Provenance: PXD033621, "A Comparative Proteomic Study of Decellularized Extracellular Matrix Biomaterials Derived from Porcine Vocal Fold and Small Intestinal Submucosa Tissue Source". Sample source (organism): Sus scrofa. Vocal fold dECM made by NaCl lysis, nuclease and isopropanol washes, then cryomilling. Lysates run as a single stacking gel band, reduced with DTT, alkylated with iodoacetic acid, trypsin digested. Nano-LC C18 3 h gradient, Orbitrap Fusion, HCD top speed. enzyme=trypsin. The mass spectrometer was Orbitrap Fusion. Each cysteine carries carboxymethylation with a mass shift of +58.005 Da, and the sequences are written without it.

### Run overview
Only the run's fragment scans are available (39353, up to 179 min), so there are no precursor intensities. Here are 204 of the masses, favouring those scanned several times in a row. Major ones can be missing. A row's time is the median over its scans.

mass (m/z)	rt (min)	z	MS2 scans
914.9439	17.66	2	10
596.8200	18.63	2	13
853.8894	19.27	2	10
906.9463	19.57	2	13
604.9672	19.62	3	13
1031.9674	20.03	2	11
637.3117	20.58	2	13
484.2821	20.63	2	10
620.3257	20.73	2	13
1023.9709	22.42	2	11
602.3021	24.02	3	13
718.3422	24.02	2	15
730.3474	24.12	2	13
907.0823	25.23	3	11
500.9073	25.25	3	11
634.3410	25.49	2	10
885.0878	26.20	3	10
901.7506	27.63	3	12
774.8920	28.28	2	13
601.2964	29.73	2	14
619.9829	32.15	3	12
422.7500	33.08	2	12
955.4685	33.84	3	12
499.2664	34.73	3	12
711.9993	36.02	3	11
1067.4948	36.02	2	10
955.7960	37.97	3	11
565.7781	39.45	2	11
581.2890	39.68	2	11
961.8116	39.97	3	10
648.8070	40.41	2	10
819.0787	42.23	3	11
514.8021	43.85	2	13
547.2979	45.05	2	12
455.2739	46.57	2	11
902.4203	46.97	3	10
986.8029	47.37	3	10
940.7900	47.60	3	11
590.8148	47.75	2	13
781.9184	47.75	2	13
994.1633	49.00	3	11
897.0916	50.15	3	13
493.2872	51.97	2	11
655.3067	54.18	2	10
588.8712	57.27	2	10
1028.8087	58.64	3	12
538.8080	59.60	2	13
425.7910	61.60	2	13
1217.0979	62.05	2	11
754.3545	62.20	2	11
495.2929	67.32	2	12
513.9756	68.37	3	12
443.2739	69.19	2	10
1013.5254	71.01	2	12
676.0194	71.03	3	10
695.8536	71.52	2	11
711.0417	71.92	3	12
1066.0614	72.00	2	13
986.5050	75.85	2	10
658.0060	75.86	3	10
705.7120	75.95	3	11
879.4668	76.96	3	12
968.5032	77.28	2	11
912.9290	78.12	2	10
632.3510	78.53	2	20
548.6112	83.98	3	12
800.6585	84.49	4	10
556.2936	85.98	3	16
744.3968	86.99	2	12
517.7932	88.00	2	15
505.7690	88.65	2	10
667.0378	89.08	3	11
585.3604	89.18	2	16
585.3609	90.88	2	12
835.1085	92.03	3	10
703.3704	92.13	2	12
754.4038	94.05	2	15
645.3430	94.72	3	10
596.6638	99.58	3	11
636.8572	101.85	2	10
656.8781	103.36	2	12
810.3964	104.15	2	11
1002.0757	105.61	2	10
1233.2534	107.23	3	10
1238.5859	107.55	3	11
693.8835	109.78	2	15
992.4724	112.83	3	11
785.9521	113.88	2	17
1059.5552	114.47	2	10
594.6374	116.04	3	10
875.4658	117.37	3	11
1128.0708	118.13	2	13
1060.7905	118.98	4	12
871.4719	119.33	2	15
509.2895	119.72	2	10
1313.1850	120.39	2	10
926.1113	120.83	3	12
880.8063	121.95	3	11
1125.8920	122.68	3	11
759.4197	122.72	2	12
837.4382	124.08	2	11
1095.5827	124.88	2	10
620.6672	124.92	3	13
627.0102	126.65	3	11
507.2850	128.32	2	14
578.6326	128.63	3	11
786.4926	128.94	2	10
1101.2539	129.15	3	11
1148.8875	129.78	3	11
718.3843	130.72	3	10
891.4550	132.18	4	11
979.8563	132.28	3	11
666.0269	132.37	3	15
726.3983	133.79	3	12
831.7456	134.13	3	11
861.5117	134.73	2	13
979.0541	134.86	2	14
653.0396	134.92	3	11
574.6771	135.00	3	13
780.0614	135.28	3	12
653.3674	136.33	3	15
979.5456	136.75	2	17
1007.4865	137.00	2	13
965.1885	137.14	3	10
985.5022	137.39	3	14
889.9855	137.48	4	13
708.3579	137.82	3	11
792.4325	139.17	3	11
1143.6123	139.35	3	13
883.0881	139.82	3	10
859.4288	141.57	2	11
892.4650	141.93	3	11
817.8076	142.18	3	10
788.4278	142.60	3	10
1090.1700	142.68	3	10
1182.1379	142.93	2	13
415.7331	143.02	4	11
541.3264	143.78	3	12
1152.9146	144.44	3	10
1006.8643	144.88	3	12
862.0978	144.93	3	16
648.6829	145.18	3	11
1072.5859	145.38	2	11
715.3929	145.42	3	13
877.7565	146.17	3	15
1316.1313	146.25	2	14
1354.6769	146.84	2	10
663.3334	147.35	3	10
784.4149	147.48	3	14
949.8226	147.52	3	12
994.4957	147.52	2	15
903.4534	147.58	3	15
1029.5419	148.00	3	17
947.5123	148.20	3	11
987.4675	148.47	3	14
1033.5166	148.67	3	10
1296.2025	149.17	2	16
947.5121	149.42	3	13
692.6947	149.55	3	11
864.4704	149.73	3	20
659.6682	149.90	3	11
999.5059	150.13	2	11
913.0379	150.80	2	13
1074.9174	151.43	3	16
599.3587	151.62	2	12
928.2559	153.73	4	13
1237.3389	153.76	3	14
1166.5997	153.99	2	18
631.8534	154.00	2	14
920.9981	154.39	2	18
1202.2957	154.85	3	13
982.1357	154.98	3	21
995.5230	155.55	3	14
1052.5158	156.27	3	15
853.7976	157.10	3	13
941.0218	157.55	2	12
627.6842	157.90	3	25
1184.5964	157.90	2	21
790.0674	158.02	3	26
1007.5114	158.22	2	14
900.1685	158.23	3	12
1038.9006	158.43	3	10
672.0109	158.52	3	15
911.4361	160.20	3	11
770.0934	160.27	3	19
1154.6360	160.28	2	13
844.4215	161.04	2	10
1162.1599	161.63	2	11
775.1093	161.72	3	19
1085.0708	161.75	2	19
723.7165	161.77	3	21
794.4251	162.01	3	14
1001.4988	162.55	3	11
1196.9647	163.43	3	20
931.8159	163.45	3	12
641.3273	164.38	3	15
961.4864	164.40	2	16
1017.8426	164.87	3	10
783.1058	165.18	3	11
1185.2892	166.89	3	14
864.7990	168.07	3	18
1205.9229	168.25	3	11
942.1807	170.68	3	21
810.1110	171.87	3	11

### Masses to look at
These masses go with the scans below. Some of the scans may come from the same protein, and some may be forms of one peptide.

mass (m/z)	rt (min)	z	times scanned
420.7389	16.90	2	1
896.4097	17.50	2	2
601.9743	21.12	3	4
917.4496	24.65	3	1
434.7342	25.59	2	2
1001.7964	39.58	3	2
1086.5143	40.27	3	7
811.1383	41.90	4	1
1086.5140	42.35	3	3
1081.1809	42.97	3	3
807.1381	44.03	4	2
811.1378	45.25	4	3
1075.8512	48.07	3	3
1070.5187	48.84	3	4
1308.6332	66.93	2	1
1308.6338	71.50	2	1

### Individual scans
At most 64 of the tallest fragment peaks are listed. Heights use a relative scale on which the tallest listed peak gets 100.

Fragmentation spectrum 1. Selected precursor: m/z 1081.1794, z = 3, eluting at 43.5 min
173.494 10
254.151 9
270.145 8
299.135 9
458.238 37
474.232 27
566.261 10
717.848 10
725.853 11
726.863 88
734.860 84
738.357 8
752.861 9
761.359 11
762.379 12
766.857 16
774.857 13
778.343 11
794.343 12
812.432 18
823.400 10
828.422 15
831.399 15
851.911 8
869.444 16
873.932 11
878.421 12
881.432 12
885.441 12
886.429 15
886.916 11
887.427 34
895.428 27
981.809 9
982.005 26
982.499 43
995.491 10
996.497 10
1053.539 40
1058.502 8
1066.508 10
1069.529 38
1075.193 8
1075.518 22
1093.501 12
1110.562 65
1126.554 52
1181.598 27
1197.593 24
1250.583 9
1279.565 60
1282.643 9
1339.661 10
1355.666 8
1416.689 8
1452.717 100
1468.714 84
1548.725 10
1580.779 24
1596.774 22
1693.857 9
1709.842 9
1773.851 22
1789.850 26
Interpretation: GPSGPP[Oxidation]GP[Oxidation]DGNKGEP[Oxidation]GVLGAP[Oxidation]GTAGPSGPSGLPGER
ID confidence: long shot
Peak identities:
mz,ion
270.145,internal P[Oxidation]GV
299.135,b_4
458.238,y_4
566.261,b_7
726.863,y_16^2
762.379,y_17^2
774.857,b_17^2
794.343,b_9
812.432,y_8
831.399,b_18^2
886.429,b_20-18^2
886.916,b_20-17^2
895.428,b_20^2
982.005,y_22^2
982.499,y_22^2 isotope
1053.539,y_11
1066.508,b_24^2
1075.193,precursor-18^3
1075.518,precursor-17^3
1093.501,b_12
1110.562,y_12
1181.598,y_13
1279.565,b_14
1282.643,y_14
1339.661,y_15
1452.717,y_16
1580.779,y_18
1693.857,y_19
1789.850,b_20

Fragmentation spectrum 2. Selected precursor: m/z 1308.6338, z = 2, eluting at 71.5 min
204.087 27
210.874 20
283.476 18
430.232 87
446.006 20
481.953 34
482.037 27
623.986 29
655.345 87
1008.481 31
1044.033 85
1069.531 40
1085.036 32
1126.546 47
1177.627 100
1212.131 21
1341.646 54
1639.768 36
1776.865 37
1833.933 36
Interpretation: GNDGSVGPVGPAGPIGSAGPP[Oxidation]GFPGAP[Oxidation]GP[Oxidation]K
ID confidence: long shot
Peak identities:
mz,ion
430.232,y_4
655.345,y_7
1008.481,b_12
1044.033,y_24^2
1069.531,y_11
1085.036,y_25-17^2
1126.546,y_12
1341.646,y_15
1776.865,y_20
1833.933,y_21

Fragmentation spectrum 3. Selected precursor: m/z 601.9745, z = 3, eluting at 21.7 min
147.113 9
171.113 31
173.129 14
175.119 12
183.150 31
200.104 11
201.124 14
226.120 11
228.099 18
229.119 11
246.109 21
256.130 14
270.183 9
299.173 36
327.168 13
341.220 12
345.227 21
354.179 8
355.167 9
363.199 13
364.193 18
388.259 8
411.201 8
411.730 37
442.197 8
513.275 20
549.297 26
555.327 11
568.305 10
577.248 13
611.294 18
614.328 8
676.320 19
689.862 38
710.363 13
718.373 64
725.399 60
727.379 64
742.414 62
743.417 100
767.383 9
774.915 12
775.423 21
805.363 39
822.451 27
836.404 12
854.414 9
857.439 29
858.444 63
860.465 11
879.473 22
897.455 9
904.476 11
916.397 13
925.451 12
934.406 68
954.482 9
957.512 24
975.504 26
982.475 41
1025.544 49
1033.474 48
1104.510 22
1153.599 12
Interpretation: RGPNGEVGSAGPP[Oxidation]GPP[Oxidation]GLR
ID confidence: likely
Peak identities:
mz,ion
175.119,y_1
226.120,internal AGP
345.227,y_3
363.199,y_7^2
411.730,y_8^2
555.327,y_5
611.294,b_6
710.363,b_7
725.399,y_7
767.383,b_8
822.451,y_8
836.404,b_9-18
854.414,b_9
879.473,y_9
897.455,a_10
925.451,b_10
954.482,a_11
982.475,b_11

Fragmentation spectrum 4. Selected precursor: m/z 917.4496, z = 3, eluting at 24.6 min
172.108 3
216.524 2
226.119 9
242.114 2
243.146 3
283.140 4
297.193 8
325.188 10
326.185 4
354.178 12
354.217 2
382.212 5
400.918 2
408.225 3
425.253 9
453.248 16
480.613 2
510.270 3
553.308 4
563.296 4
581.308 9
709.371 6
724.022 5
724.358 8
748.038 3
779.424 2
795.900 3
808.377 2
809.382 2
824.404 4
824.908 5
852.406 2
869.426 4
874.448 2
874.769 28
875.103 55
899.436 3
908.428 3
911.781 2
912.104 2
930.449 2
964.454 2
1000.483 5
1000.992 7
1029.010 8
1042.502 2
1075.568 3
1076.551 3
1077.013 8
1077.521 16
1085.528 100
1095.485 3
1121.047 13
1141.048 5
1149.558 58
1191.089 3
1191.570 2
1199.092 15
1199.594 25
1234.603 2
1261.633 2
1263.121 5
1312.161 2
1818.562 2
Interpretation: GAPGAVGAP[Oxidation]GPAGANGDRGEAGPAGPAGPAGPR
ID confidence: toss-up
Peak identities:
mz,ion
226.119,b_3
242.114,internal GAP[Oxidation]
283.140,b_4
325.188,internal PGAV
326.185,a_5
354.178,b_5
382.212,internal PGAVG
425.253,a_6
453.248,b_6
510.270,b_7
553.308,a_8
563.296,b_8-18
581.308,b_8
709.371,y_16^2
779.424,y_9
874.769,y_31^3
875.103,y_31^3 isotope
911.781,precursor-17^3
1000.483,y_23^2
1000.992,y_23^2 isotope
1029.010,y_24^2
1075.568,y_13
1077.013,y_25-17^2
1077.521,y_25-17^2 isotope
1085.528,y_25^2
1121.047,y_26^2
1141.048,y_27-17^2
1149.558,y_27^2
1199.092,y_28^2
1199.594,y_28^2 isotope
1234.603,y_29^2
1261.633,y_15
1263.121,y_30^2

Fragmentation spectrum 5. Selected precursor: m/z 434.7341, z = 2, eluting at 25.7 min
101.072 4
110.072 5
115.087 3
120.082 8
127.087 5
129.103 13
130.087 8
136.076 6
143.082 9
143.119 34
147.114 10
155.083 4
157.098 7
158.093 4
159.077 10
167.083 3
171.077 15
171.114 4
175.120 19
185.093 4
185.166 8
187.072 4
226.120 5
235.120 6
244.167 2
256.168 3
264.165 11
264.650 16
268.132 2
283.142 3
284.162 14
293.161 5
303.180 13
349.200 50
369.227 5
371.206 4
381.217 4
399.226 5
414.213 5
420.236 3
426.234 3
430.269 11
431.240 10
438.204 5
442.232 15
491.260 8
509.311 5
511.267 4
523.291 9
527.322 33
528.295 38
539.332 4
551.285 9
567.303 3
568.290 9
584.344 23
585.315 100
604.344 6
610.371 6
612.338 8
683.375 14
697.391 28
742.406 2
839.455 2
Interpretation: [Formyl]-GVVGPQGAR
ID confidence: very likely
Peak identities:
mz,ion
101.072,imm Q
157.098,a_2
158.093,y_1-17
167.083,b_2-18
175.120,y_1
185.093,b_2
256.168,a_3
264.650,y_5^2
283.142,internal GPQ
284.162,b_3
293.161,y_6^2
303.180,y_3
414.213,y_4-17
431.240,y_4
511.267,y_5-17
528.295,y_5
568.290,y_6-17
585.315,y_6

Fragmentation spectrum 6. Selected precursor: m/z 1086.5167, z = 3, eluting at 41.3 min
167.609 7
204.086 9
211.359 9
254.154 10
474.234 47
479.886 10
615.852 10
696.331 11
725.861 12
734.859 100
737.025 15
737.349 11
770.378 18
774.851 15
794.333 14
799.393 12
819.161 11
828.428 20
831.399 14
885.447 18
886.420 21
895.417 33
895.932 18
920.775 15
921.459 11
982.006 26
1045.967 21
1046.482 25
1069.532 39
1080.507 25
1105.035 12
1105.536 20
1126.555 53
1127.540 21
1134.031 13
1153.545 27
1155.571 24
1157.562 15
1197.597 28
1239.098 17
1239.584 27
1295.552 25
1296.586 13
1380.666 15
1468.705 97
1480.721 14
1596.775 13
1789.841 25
Interpretation: GPSGP[Oxidation]P[Oxidation]GP[Oxidation]DGNKGEPGVLGAP[Oxidation]GTAGPSGPSGLP[Oxidation]GER
ID confidence: long shot
Close rivals: GP[Oxidation]SGP[Oxidation]P[Oxidation]GPDGNKGEPGVLGAP[Oxidation]GTAGPSGPSGLP[Oxidation]GER (long shot); GP[Oxidation]SGPP[Oxidation]GP[Oxidation]DGNKGEPGVLGAP[Oxidation]GTAGPSGPSGLP[Oxidation]GER (long shot)
Peak identities for the leading candidate:
mz,ion
254.154,internal PGV
474.234,y_4
725.861,y_16-18^2
734.859,y_16^2
770.378,y_17^2
774.851,b_17^2
828.428,y_8
831.399,b_18^2
885.447,y_9
886.420,b_20-18^2
895.417,b_20^2
982.006,y_22^2
1069.532,y_11
1080.507,precursor-18^3
1126.555,y_12
1197.597,y_13
1295.552,b_14
1468.705,y_16
1596.775,y_18
1789.841,b_20

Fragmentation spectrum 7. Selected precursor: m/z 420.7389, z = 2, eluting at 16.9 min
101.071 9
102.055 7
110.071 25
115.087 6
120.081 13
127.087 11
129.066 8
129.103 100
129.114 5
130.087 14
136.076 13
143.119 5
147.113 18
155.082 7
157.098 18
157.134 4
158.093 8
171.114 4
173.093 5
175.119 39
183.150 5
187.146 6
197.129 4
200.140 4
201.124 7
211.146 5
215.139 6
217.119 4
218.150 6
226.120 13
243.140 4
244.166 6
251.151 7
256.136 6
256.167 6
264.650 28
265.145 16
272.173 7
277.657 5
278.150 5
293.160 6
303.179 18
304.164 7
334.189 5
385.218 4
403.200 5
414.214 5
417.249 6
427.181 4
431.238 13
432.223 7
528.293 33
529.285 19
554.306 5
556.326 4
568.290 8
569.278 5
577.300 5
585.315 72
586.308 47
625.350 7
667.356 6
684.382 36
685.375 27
Compared with scan 5, this peptide measures about 27.99 Da lighter. Recurring here: that scan's y_1, y_3, y_4, y_5, y_5^2, y_6 and y_6^2. Moved by the same mass: that scan's b_2 to 157.098, b_3 to 256.167.
Interpretation: GVVGPQGAR
ID confidence: near certain
Peak identities:
mz,ion
101.071,imm Q
127.087,internal GP-28
129.066,internal GA
129.103,a_2
129.114,imm R
155.082,internal GP
157.098,b_2
158.093,y_1-17
175.119,y_1
226.120,internal PQ
256.136,y_5-17^2
256.167,b_3
264.650,y_5^2
293.160,y_6^2
303.179,y_3
414.214,y_4-17
431.238,y_4
528.293,y_5
568.290,y_6-17
585.315,y_6
667.356,y_7-17
684.382,y_7

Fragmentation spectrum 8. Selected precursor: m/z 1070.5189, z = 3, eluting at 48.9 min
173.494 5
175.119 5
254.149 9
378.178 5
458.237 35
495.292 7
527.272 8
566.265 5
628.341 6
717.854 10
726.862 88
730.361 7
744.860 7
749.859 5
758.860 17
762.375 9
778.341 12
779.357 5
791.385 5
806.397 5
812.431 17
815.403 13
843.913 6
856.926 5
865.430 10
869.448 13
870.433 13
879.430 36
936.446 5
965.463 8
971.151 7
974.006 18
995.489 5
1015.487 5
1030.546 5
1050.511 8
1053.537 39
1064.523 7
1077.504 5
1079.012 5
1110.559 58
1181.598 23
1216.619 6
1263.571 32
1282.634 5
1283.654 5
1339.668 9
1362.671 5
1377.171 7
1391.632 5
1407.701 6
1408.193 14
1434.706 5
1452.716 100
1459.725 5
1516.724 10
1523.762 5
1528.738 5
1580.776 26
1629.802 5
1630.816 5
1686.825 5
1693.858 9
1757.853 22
Interpretation: GPSGPP[Oxidation]GPDGNKGEPGVLGAP[Oxidation]GTAGPSGPSGLPGER
ID confidence: likely
Peak identities:
mz,ion
175.119,y_1
254.149,internal PGV
378.178,b_5-18
458.237,y_4
495.292,internal PGVLGA
527.272,y_11^2
566.265,b_7
628.341,y_6
717.854,y_16-18^2
726.862,y_16^2
749.859,b_17-18^2
758.860,b_17^2
762.375,y_17^2
778.341,b_9
806.397,b_18-18^2
812.431,y_8
815.403,b_18^2
843.913,b_19^2
869.448,y_9
870.433,b_20-18^2
879.430,b_20^2
974.006,y_22^2
1050.511,b_24^2
1053.537,y_11
1064.523,precursor-18^3
1077.504,b_12
1079.012,b_25^2
1110.559,y_12
1181.598,y_13
1216.619,y_27^2
1263.571,b_14
1282.634,y_14
1339.668,y_15
1407.701,y_31^2
1408.193,y_31^2 isotope
1434.706,y_16-18
1452.716,y_16
1516.724,b_17
1523.762,y_17
1580.776,y_18
1629.802,b_18
1630.816,b_18 isotope
1686.825,b_19
1693.858,y_19
1757.853,b_20

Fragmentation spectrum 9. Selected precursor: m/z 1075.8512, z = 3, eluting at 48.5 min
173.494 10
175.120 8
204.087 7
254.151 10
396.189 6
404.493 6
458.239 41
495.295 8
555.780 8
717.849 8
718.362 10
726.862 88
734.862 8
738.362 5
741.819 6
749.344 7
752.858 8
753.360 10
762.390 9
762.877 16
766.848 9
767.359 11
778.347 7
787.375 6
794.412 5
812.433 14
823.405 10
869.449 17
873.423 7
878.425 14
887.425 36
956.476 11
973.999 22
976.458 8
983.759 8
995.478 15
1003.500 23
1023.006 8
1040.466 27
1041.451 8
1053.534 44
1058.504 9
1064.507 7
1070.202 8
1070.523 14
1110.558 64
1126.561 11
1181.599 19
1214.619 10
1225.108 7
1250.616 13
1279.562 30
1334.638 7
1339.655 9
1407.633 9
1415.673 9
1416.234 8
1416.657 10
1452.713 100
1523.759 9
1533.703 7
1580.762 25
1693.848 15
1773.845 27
Interpretation: GPSGPP[Oxidation]GP[Oxidation]DGNKGEPGVLGAP[Oxidation]GTAGPSGPSGLPGER
ID confidence: long shot
Peak identities:
mz,ion
175.120,y_1
254.151,internal PGV
396.189,b_5
458.239,y_4
495.295,internal PGVLGA
555.780,y_12^2
717.849,y_16-18^2
726.862,y_16^2
753.360,y_17-18^2
762.390,y_17^2
766.848,b_17^2
794.412,y_8-18
812.433,y_8
823.405,b_18^2
869.449,y_9
878.425,b_20-18^2
887.425,b_20^2
956.476,y_10
973.999,y_22^2
1053.534,y_11
1058.504,b_24^2
1110.558,y_12
1181.599,y_13
1279.562,b_14
1339.655,y_15
1415.673,y_31^2
1452.713,y_16
1523.759,y_17
1580.762,y_18
1693.848,y_19
1773.845,b_20

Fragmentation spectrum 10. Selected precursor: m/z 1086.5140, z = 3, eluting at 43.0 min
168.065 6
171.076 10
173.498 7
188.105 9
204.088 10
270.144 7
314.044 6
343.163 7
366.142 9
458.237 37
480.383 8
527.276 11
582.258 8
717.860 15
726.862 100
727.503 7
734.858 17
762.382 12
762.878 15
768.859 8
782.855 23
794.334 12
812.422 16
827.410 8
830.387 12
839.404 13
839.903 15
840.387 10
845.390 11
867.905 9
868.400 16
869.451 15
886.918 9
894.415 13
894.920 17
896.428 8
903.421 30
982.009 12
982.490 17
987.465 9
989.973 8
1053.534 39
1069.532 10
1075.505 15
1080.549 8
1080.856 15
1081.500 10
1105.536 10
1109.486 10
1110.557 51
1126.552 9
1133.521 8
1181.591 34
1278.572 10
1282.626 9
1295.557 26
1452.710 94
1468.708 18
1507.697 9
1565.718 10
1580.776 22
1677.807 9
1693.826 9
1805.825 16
Interpretation: GP[Oxidation]SGPP[Oxidation]GP[Oxidation]DGNKGEP[Oxidation]GVLGAP[Oxidation]GTAGPSGPSGLPGER
ID confidence: long shot
Close rivals: GP[Oxidation]SGP[Oxidation]P[Oxidation]GPDGNKGEP[Oxidation]GVLGAP[Oxidation]GTAGPSGPSGLPGER (long shot)
Peak identities for the leading candidate:
mz,ion
171.076,b_2
270.144,internal P[Oxidation]GV
343.163,internal AP[Oxidation]GT
458.237,y_4
527.276,y_11^2
582.258,b_7
717.860,y_16-18^2
726.862,y_16^2
762.382,y_17^2
762.878,y_17^2 isotope
782.855,b_17^2
812.422,y_8
830.387,b_18-18^2
839.404,b_18^2
839.903,b_18^2 isotope
867.905,b_19^2
868.400,b_19^2 isotope
869.451,y_9
894.415,b_20-18^2
894.920,b_20-17^2
903.421,b_20^2
982.009,y_22^2
1053.534,y_11
1080.856,precursor-17^3
1081.500,a_12
1109.486,b_12
1110.557,y_12
1181.591,y_13
1282.626,y_14
1295.557,b_14
1452.710,y_16
1468.708,b_34-18^2
1580.776,y_18
1693.826,y_19
1805.825,b_20

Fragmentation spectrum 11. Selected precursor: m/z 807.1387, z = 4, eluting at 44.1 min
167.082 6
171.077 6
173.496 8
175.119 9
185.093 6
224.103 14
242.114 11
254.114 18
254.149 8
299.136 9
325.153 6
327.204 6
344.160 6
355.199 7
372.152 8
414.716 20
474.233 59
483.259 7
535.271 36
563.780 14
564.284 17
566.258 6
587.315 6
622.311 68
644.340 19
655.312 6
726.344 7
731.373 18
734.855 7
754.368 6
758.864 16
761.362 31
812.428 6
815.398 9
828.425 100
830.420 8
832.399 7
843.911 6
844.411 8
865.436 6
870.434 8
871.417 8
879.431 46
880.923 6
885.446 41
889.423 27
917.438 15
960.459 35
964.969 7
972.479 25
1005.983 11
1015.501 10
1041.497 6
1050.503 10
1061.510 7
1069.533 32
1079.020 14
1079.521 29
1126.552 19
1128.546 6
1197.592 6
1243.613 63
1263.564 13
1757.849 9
Interpretation: GPSGPP[Oxidation]GPDGNKGEPGVLGAP[Oxidation]GTAGPSGPSGLP[Oxidation]GER
ID confidence: likely
Peak identities:
mz,ion
167.082,internal PS-18
171.077,internal P[Oxidation]G
175.119,y_1
185.093,internal PS
224.103,b_3-18
242.114,b_3
254.149,internal PGV
299.136,b_4
325.153,internal GPP[Oxidation]G
327.204,internal GVLG
344.160,y_3-17
355.199,internal LGAP[Oxidation]
414.716,y_8^2
474.233,y_4
535.271,y_11^2
563.780,y_12^2
564.284,y_12^2 isotope
566.258,b_7
587.315,y_5
644.340,y_6
726.344,y_16-17^2
731.373,y_7
734.855,y_16^2
758.864,b_17^2
815.398,b_18^2
828.425,y_8
843.911,b_19^2
844.411,b_19^2 isotope
879.431,b_20^2
885.446,y_9
972.479,y_10
1005.983,b_23-18^2
1041.497,b_24-18^2
1050.503,b_24^2
1069.533,y_11
1079.020,b_25^2
1079.521,b_25^2 isotope
1126.552,y_12
1197.592,y_13
1263.564,b_14
1757.849,b_20

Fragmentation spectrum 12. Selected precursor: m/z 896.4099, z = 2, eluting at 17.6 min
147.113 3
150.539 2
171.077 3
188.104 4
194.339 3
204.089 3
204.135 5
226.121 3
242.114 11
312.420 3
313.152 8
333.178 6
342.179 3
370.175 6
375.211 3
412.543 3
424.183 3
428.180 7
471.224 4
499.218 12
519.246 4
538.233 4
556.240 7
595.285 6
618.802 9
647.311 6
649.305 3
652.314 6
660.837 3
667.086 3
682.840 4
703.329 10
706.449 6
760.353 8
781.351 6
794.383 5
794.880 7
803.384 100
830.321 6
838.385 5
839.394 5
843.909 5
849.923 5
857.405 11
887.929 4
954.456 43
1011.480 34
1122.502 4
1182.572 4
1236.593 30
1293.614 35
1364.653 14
Interpretation: GEP[Oxidation]GAAGPQGPPGPSGEEGK
ID confidence: likely
Peak identities:
mz,ion
147.113,y_1
171.077,internal P[Oxidation]G
204.135,y_2
226.121,internal PQ
242.114,internal P[Oxidation]GA
313.152,internal P[Oxidation]GAA
333.178,y_3
370.175,internal P[Oxidation]GAAG
428.180,b_5
471.224,a_6
499.218,b_6
519.246,y_5
538.233,b_7-18
556.240,b_7
618.802,y_13^2
647.311,y_14^2
703.329,y_7
760.353,y_8
781.351,b_9
794.383,y_18-18^2
794.880,y_18-18^2 isotope
803.384,y_18^2
839.394,y_9-18
857.405,y_9
954.456,y_10
1011.480,y_11
1236.593,y_13
1293.614,y_14
1364.653,y_15

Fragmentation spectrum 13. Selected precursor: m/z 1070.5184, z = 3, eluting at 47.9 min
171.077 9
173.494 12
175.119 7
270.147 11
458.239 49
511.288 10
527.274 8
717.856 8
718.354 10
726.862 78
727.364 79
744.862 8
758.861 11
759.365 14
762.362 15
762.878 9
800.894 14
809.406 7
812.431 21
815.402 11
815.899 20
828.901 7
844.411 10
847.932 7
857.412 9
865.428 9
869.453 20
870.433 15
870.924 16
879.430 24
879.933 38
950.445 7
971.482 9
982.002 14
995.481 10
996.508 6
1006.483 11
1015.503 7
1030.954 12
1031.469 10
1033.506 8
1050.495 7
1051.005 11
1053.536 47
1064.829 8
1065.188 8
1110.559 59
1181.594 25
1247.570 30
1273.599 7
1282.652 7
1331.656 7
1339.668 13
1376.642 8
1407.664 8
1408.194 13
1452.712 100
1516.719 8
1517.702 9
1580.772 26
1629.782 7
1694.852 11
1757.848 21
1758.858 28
Interpretation: GPSGPPGPDGNKGEP[Oxidation]GVLGAP[Oxidation]GTAGPSGPSGLPGER
ID confidence: toss-up
Peak identities:
mz,ion
171.077,internal P[Oxidation]G
175.119,y_1
270.147,internal P[Oxidation]GV
458.239,y_4
511.288,internal P[Oxidation]GVLGA
527.274,y_11^2
717.856,y_16-18^2
718.354,y_16-17^2
726.862,y_16^2
727.364,y_16^2 isotope
758.861,b_17^2
759.365,b_17^2 isotope
812.431,y_8
815.402,b_18^2
815.899,b_18^2 isotope
869.453,y_9
870.433,b_20-18^2
870.924,b_20-17^2
879.430,b_20^2
879.933,b_20^2 isotope
982.002,y_22^2
1006.483,b_23-17^2
1050.495,b_24^2
1051.005,b_24^2 isotope
1053.536,y_11
1110.559,y_12
1181.594,y_13
1247.570,b_14
1273.599,y_28-17^2
1282.652,y_14
1339.668,y_15
1452.712,y_16
1516.719,b_17
1580.772,y_18
1629.782,b_18
1757.848,b_20
1758.858,b_20 isotope

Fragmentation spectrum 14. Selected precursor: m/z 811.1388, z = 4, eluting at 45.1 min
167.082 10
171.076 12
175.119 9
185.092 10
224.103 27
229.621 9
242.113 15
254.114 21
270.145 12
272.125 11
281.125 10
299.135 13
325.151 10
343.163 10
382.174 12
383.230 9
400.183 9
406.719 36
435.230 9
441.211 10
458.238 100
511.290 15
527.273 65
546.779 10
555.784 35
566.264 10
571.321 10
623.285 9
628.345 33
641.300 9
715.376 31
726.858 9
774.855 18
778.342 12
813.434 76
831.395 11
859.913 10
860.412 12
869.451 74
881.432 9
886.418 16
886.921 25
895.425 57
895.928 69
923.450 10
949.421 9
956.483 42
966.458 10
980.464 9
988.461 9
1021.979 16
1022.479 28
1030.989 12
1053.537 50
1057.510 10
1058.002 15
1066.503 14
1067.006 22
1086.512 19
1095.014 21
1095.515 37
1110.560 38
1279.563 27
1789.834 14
Interpretation: GPSGPP[Oxidation]GP[Oxidation]DGNKGEP[Oxidation]GVLGAP[Oxidation]GTAGPSGPSGLPGER
ID confidence: toss-up
Close rivals: GPSGP[Oxidation]P[Oxidation]GPDGNKGEP[Oxidation]GVLGAP[Oxidation]GTAGPSGPSGLPGER (long shot)
Peak identities for the leading candidate:
mz,ion
167.082,internal PS-18
171.076,internal P[Oxidation]G
175.119,y_1
185.092,internal PS
224.103,b_3-18
229.621,y_4^2
242.113,b_3
254.114,internal P[Oxidation]GT-18
270.145,internal P[Oxidation]GV
272.125,internal P[Oxidation]GT
281.125,b_4-18
299.135,b_4
325.151,internal GPP[Oxidation]G
343.163,internal AP[Oxidation]GT
383.230,internal P[Oxidation]GVL
400.183,internal P[Oxidation]GTAG
406.719,y_8^2
435.230,y_9^2
441.211,y_4-17
458.238,y_4
511.290,internal P[Oxidation]GVLGA
527.273,y_11^2
546.779,y_12-18^2
555.784,y_12^2
566.264,b_7
571.321,y_5
628.345,y_6
715.376,y_7
726.858,y_16^2
774.855,b_17^2
831.395,b_18^2
859.913,b_19^2
860.412,b_19^2 isotope
869.451,y_9
886.418,b_20-18^2
886.921,b_20-17^2
895.425,b_20^2
895.928,b_20^2 isotope
956.483,y_10
980.464,b_22^2
1021.979,b_23-18^2
1022.479,b_23-17^2
1030.989,b_23^2
1053.537,y_11
1066.503,b_24^2
1067.006,b_24^2 isotope
1095.014,b_25^2
1095.515,b_25^2 isotope
1110.560,y_12
1279.563,b_14
1789.834,b_20

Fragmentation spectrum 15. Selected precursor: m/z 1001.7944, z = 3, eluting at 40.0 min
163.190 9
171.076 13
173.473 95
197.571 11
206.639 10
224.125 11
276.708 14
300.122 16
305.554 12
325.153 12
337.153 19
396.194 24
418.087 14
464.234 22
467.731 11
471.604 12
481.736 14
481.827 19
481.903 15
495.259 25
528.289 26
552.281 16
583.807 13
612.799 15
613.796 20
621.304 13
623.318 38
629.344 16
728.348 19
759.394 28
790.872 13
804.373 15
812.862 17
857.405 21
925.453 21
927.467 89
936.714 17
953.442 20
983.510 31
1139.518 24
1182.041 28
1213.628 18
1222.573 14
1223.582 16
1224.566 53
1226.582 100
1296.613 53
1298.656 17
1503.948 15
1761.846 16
Interpretation: GPP[Oxidation]GAVGAP[Oxidation]GP[Oxidation]QGFQGPAGEP[Oxidation]GEP[Oxidation]GQTGPAGAR
ID confidence: long shot
Close rivals: GP[Oxidation]PGAVGAP[Oxidation]GP[Oxidation]QGFQGPAGEP[Oxidation]GEP[Oxidation]GQTGPAGAR (long shot)
Peak identities for the leading candidate:
mz,ion
300.122,internal GEP[Oxidation]
325.153,b_4
396.194,b_5
464.234,y_10^2
495.259,b_6
528.289,y_6
552.281,b_7
613.796,y_13^2
623.318,b_8
629.344,y_7
790.872,y_17^2
927.467,y_10
1182.041,y_25-18^2
1226.582,y_13

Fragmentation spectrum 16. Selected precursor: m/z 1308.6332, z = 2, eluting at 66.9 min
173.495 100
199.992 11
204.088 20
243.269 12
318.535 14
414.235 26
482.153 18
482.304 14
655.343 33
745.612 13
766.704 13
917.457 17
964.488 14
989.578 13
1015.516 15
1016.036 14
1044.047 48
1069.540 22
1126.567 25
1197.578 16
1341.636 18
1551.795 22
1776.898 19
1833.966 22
Interpretation: GNDGSVGPVGPAGPIGSAGPP[Oxidation]GFP[Oxidation]GAP[Oxidation]GPK
ID confidence: long shot
Peak identities:
mz,ion
414.235,y_4
655.343,y_7
917.457,y_21^2
1015.516,y_23^2
1044.047,y_24^2
1069.540,y_11
1126.567,y_12
1197.578,y_13
1341.636,y_15
1551.795,y_17
1776.898,y_20

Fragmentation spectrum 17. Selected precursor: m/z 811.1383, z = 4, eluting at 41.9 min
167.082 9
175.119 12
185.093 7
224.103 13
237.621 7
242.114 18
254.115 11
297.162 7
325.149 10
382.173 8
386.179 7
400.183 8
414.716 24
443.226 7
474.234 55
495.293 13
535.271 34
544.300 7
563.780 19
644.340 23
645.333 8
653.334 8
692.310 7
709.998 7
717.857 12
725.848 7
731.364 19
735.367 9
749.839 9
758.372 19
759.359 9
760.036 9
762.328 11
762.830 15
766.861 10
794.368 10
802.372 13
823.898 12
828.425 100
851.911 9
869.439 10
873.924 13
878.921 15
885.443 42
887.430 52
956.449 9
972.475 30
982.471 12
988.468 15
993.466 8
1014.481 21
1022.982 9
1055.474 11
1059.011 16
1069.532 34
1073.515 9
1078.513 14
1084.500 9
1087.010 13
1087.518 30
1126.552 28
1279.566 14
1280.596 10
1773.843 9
Interpretation: GPSGP[Oxidation]P[Oxidation]GPDGNKGEPGVLGAP[Oxidation]GTAGPSGPSGLP[Oxidation]GER
ID confidence: long shot
Close rivals: GPSGPP[Oxidation]GP[Oxidation]DGNKGEPGVLGAP[Oxidation]GTAGPSGPSGLP[Oxidation]GER (long shot); GPSGPP[Oxidation]GPDGNKGEP[Oxidation]GVLGAP[Oxidation]GTAGPSGPSGLP[Oxidation]GER (long shot)
Peak identities for the leading candidate:
mz,ion
167.082,internal PS-18
175.119,y_1
185.093,internal PS
224.103,b_3-18
237.621,y_4^2
242.114,b_3
400.183,internal P[Oxidation]GTAG
414.716,y_8^2
443.226,y_9^2
474.234,y_4
495.293,internal PGVLGA
535.271,y_11^2
563.780,y_12^2
644.340,y_6
725.848,y_16-18^2
731.364,y_7
766.861,b_17^2
828.425,y_8
851.911,b_19^2
878.921,b_20-17^2
885.443,y_9
887.430,b_20^2
972.475,y_10
1014.481,b_23-17^2
1022.982,b_23^2
1069.532,y_11
1078.513,b_25-17^2
1087.010,b_25^2
1087.518,b_25^2 isotope
1126.552,y_12
1279.566,b_14
1773.843,b_20

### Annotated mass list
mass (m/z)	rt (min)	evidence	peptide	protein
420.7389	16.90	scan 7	GVVGPQGAR	COL1A2
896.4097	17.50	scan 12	GEP[Oxidation]GAAGPQGPPGPSGEEGK (uncertain)	COL1A2, if the peptide is right
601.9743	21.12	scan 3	RGPNGEVGSAGPP[Oxidation]GPP[Oxidation]GLR (uncertain)	COL1A2, if the peptide is right
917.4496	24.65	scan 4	GAPGAVGAP[Oxidation]GPAGANGDRGEAGPAGPAGPAGPR (only a guess)	COL1A2, if the peptide is right
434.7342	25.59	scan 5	[Formyl]-GVVGPQGAR	COL1A2
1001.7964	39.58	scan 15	GPP[Oxidation]GAVGAP[Oxidation]GP[Oxidation]QGFQGPAGEP[Oxidation]GEP[Oxidation]GQTGPAGAR (only a guess)	COL1A2, if the peptide is right
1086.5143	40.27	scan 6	GPSGP[Oxidation]P[Oxidation]GP[Oxidation]DGNKGEPGVLGAP[Oxidation]GTAGPSGPSGLP[Oxidation]GER (only a guess)	COL1A2, if the peptide is right
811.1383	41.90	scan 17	GPSGP[Oxidation]P[Oxidation]GPDGNKGEPGVLGAP[Oxidation]GTAGPSGPSGLP[Oxidation]GER (only a guess)	COL1A2, if the peptide is right
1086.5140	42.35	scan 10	GP[Oxidation]SGPP[Oxidation]GP[Oxidation]DGNKGEP[Oxidation]GVLGAP[Oxidation]GTAGPSGPSGLPGER (only a guess)	COL1A2, if the peptide is right
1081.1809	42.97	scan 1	GPSGPP[Oxidation]GP[Oxidation]DGNKGEP[Oxidation]GVLGAP[Oxidation]GTAGPSGPSGLPGER (only a guess)	COL1A2, if the peptide is right
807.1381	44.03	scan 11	GPSGPP[Oxidation]GPDGNKGEPGVLGAP[Oxidation]GTAGPSGPSGLP[Oxidation]GER (uncertain)	COL1A2, if the peptide is right
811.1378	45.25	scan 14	GPSGPP[Oxidation]GP[Oxidation]DGNKGEP[Oxidation]GVLGAP[Oxidation]GTAGPSGPSGLPGER (uncertain)	COL1A2, if the peptide is right
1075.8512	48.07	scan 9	GPSGPP[Oxidation]GP[Oxidation]DGNKGEPGVLGAP[Oxidation]GTAGPSGPSGLPGER (only a guess)	COL1A2, if the peptide is right
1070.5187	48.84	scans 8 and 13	GPSGPP[Oxidation]GPDGNKGEPGVLGAP[Oxidation]GTAGPSGPSGLPGER (uncertain)	COL1A2, if the peptide is right
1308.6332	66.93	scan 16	GNDGSVGPVGPAGPIGSAGPP[Oxidation]GFP[Oxidation]GAP[Oxidation]GPK (only a guess)	COL1A2, if the peptide is right
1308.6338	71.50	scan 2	GNDGSVGPVGPAGPIGSAGPP[Oxidation]GFPGAP[Oxidation]GP[Oxidation]K (only a guess)	COL1A2, if the peptide is right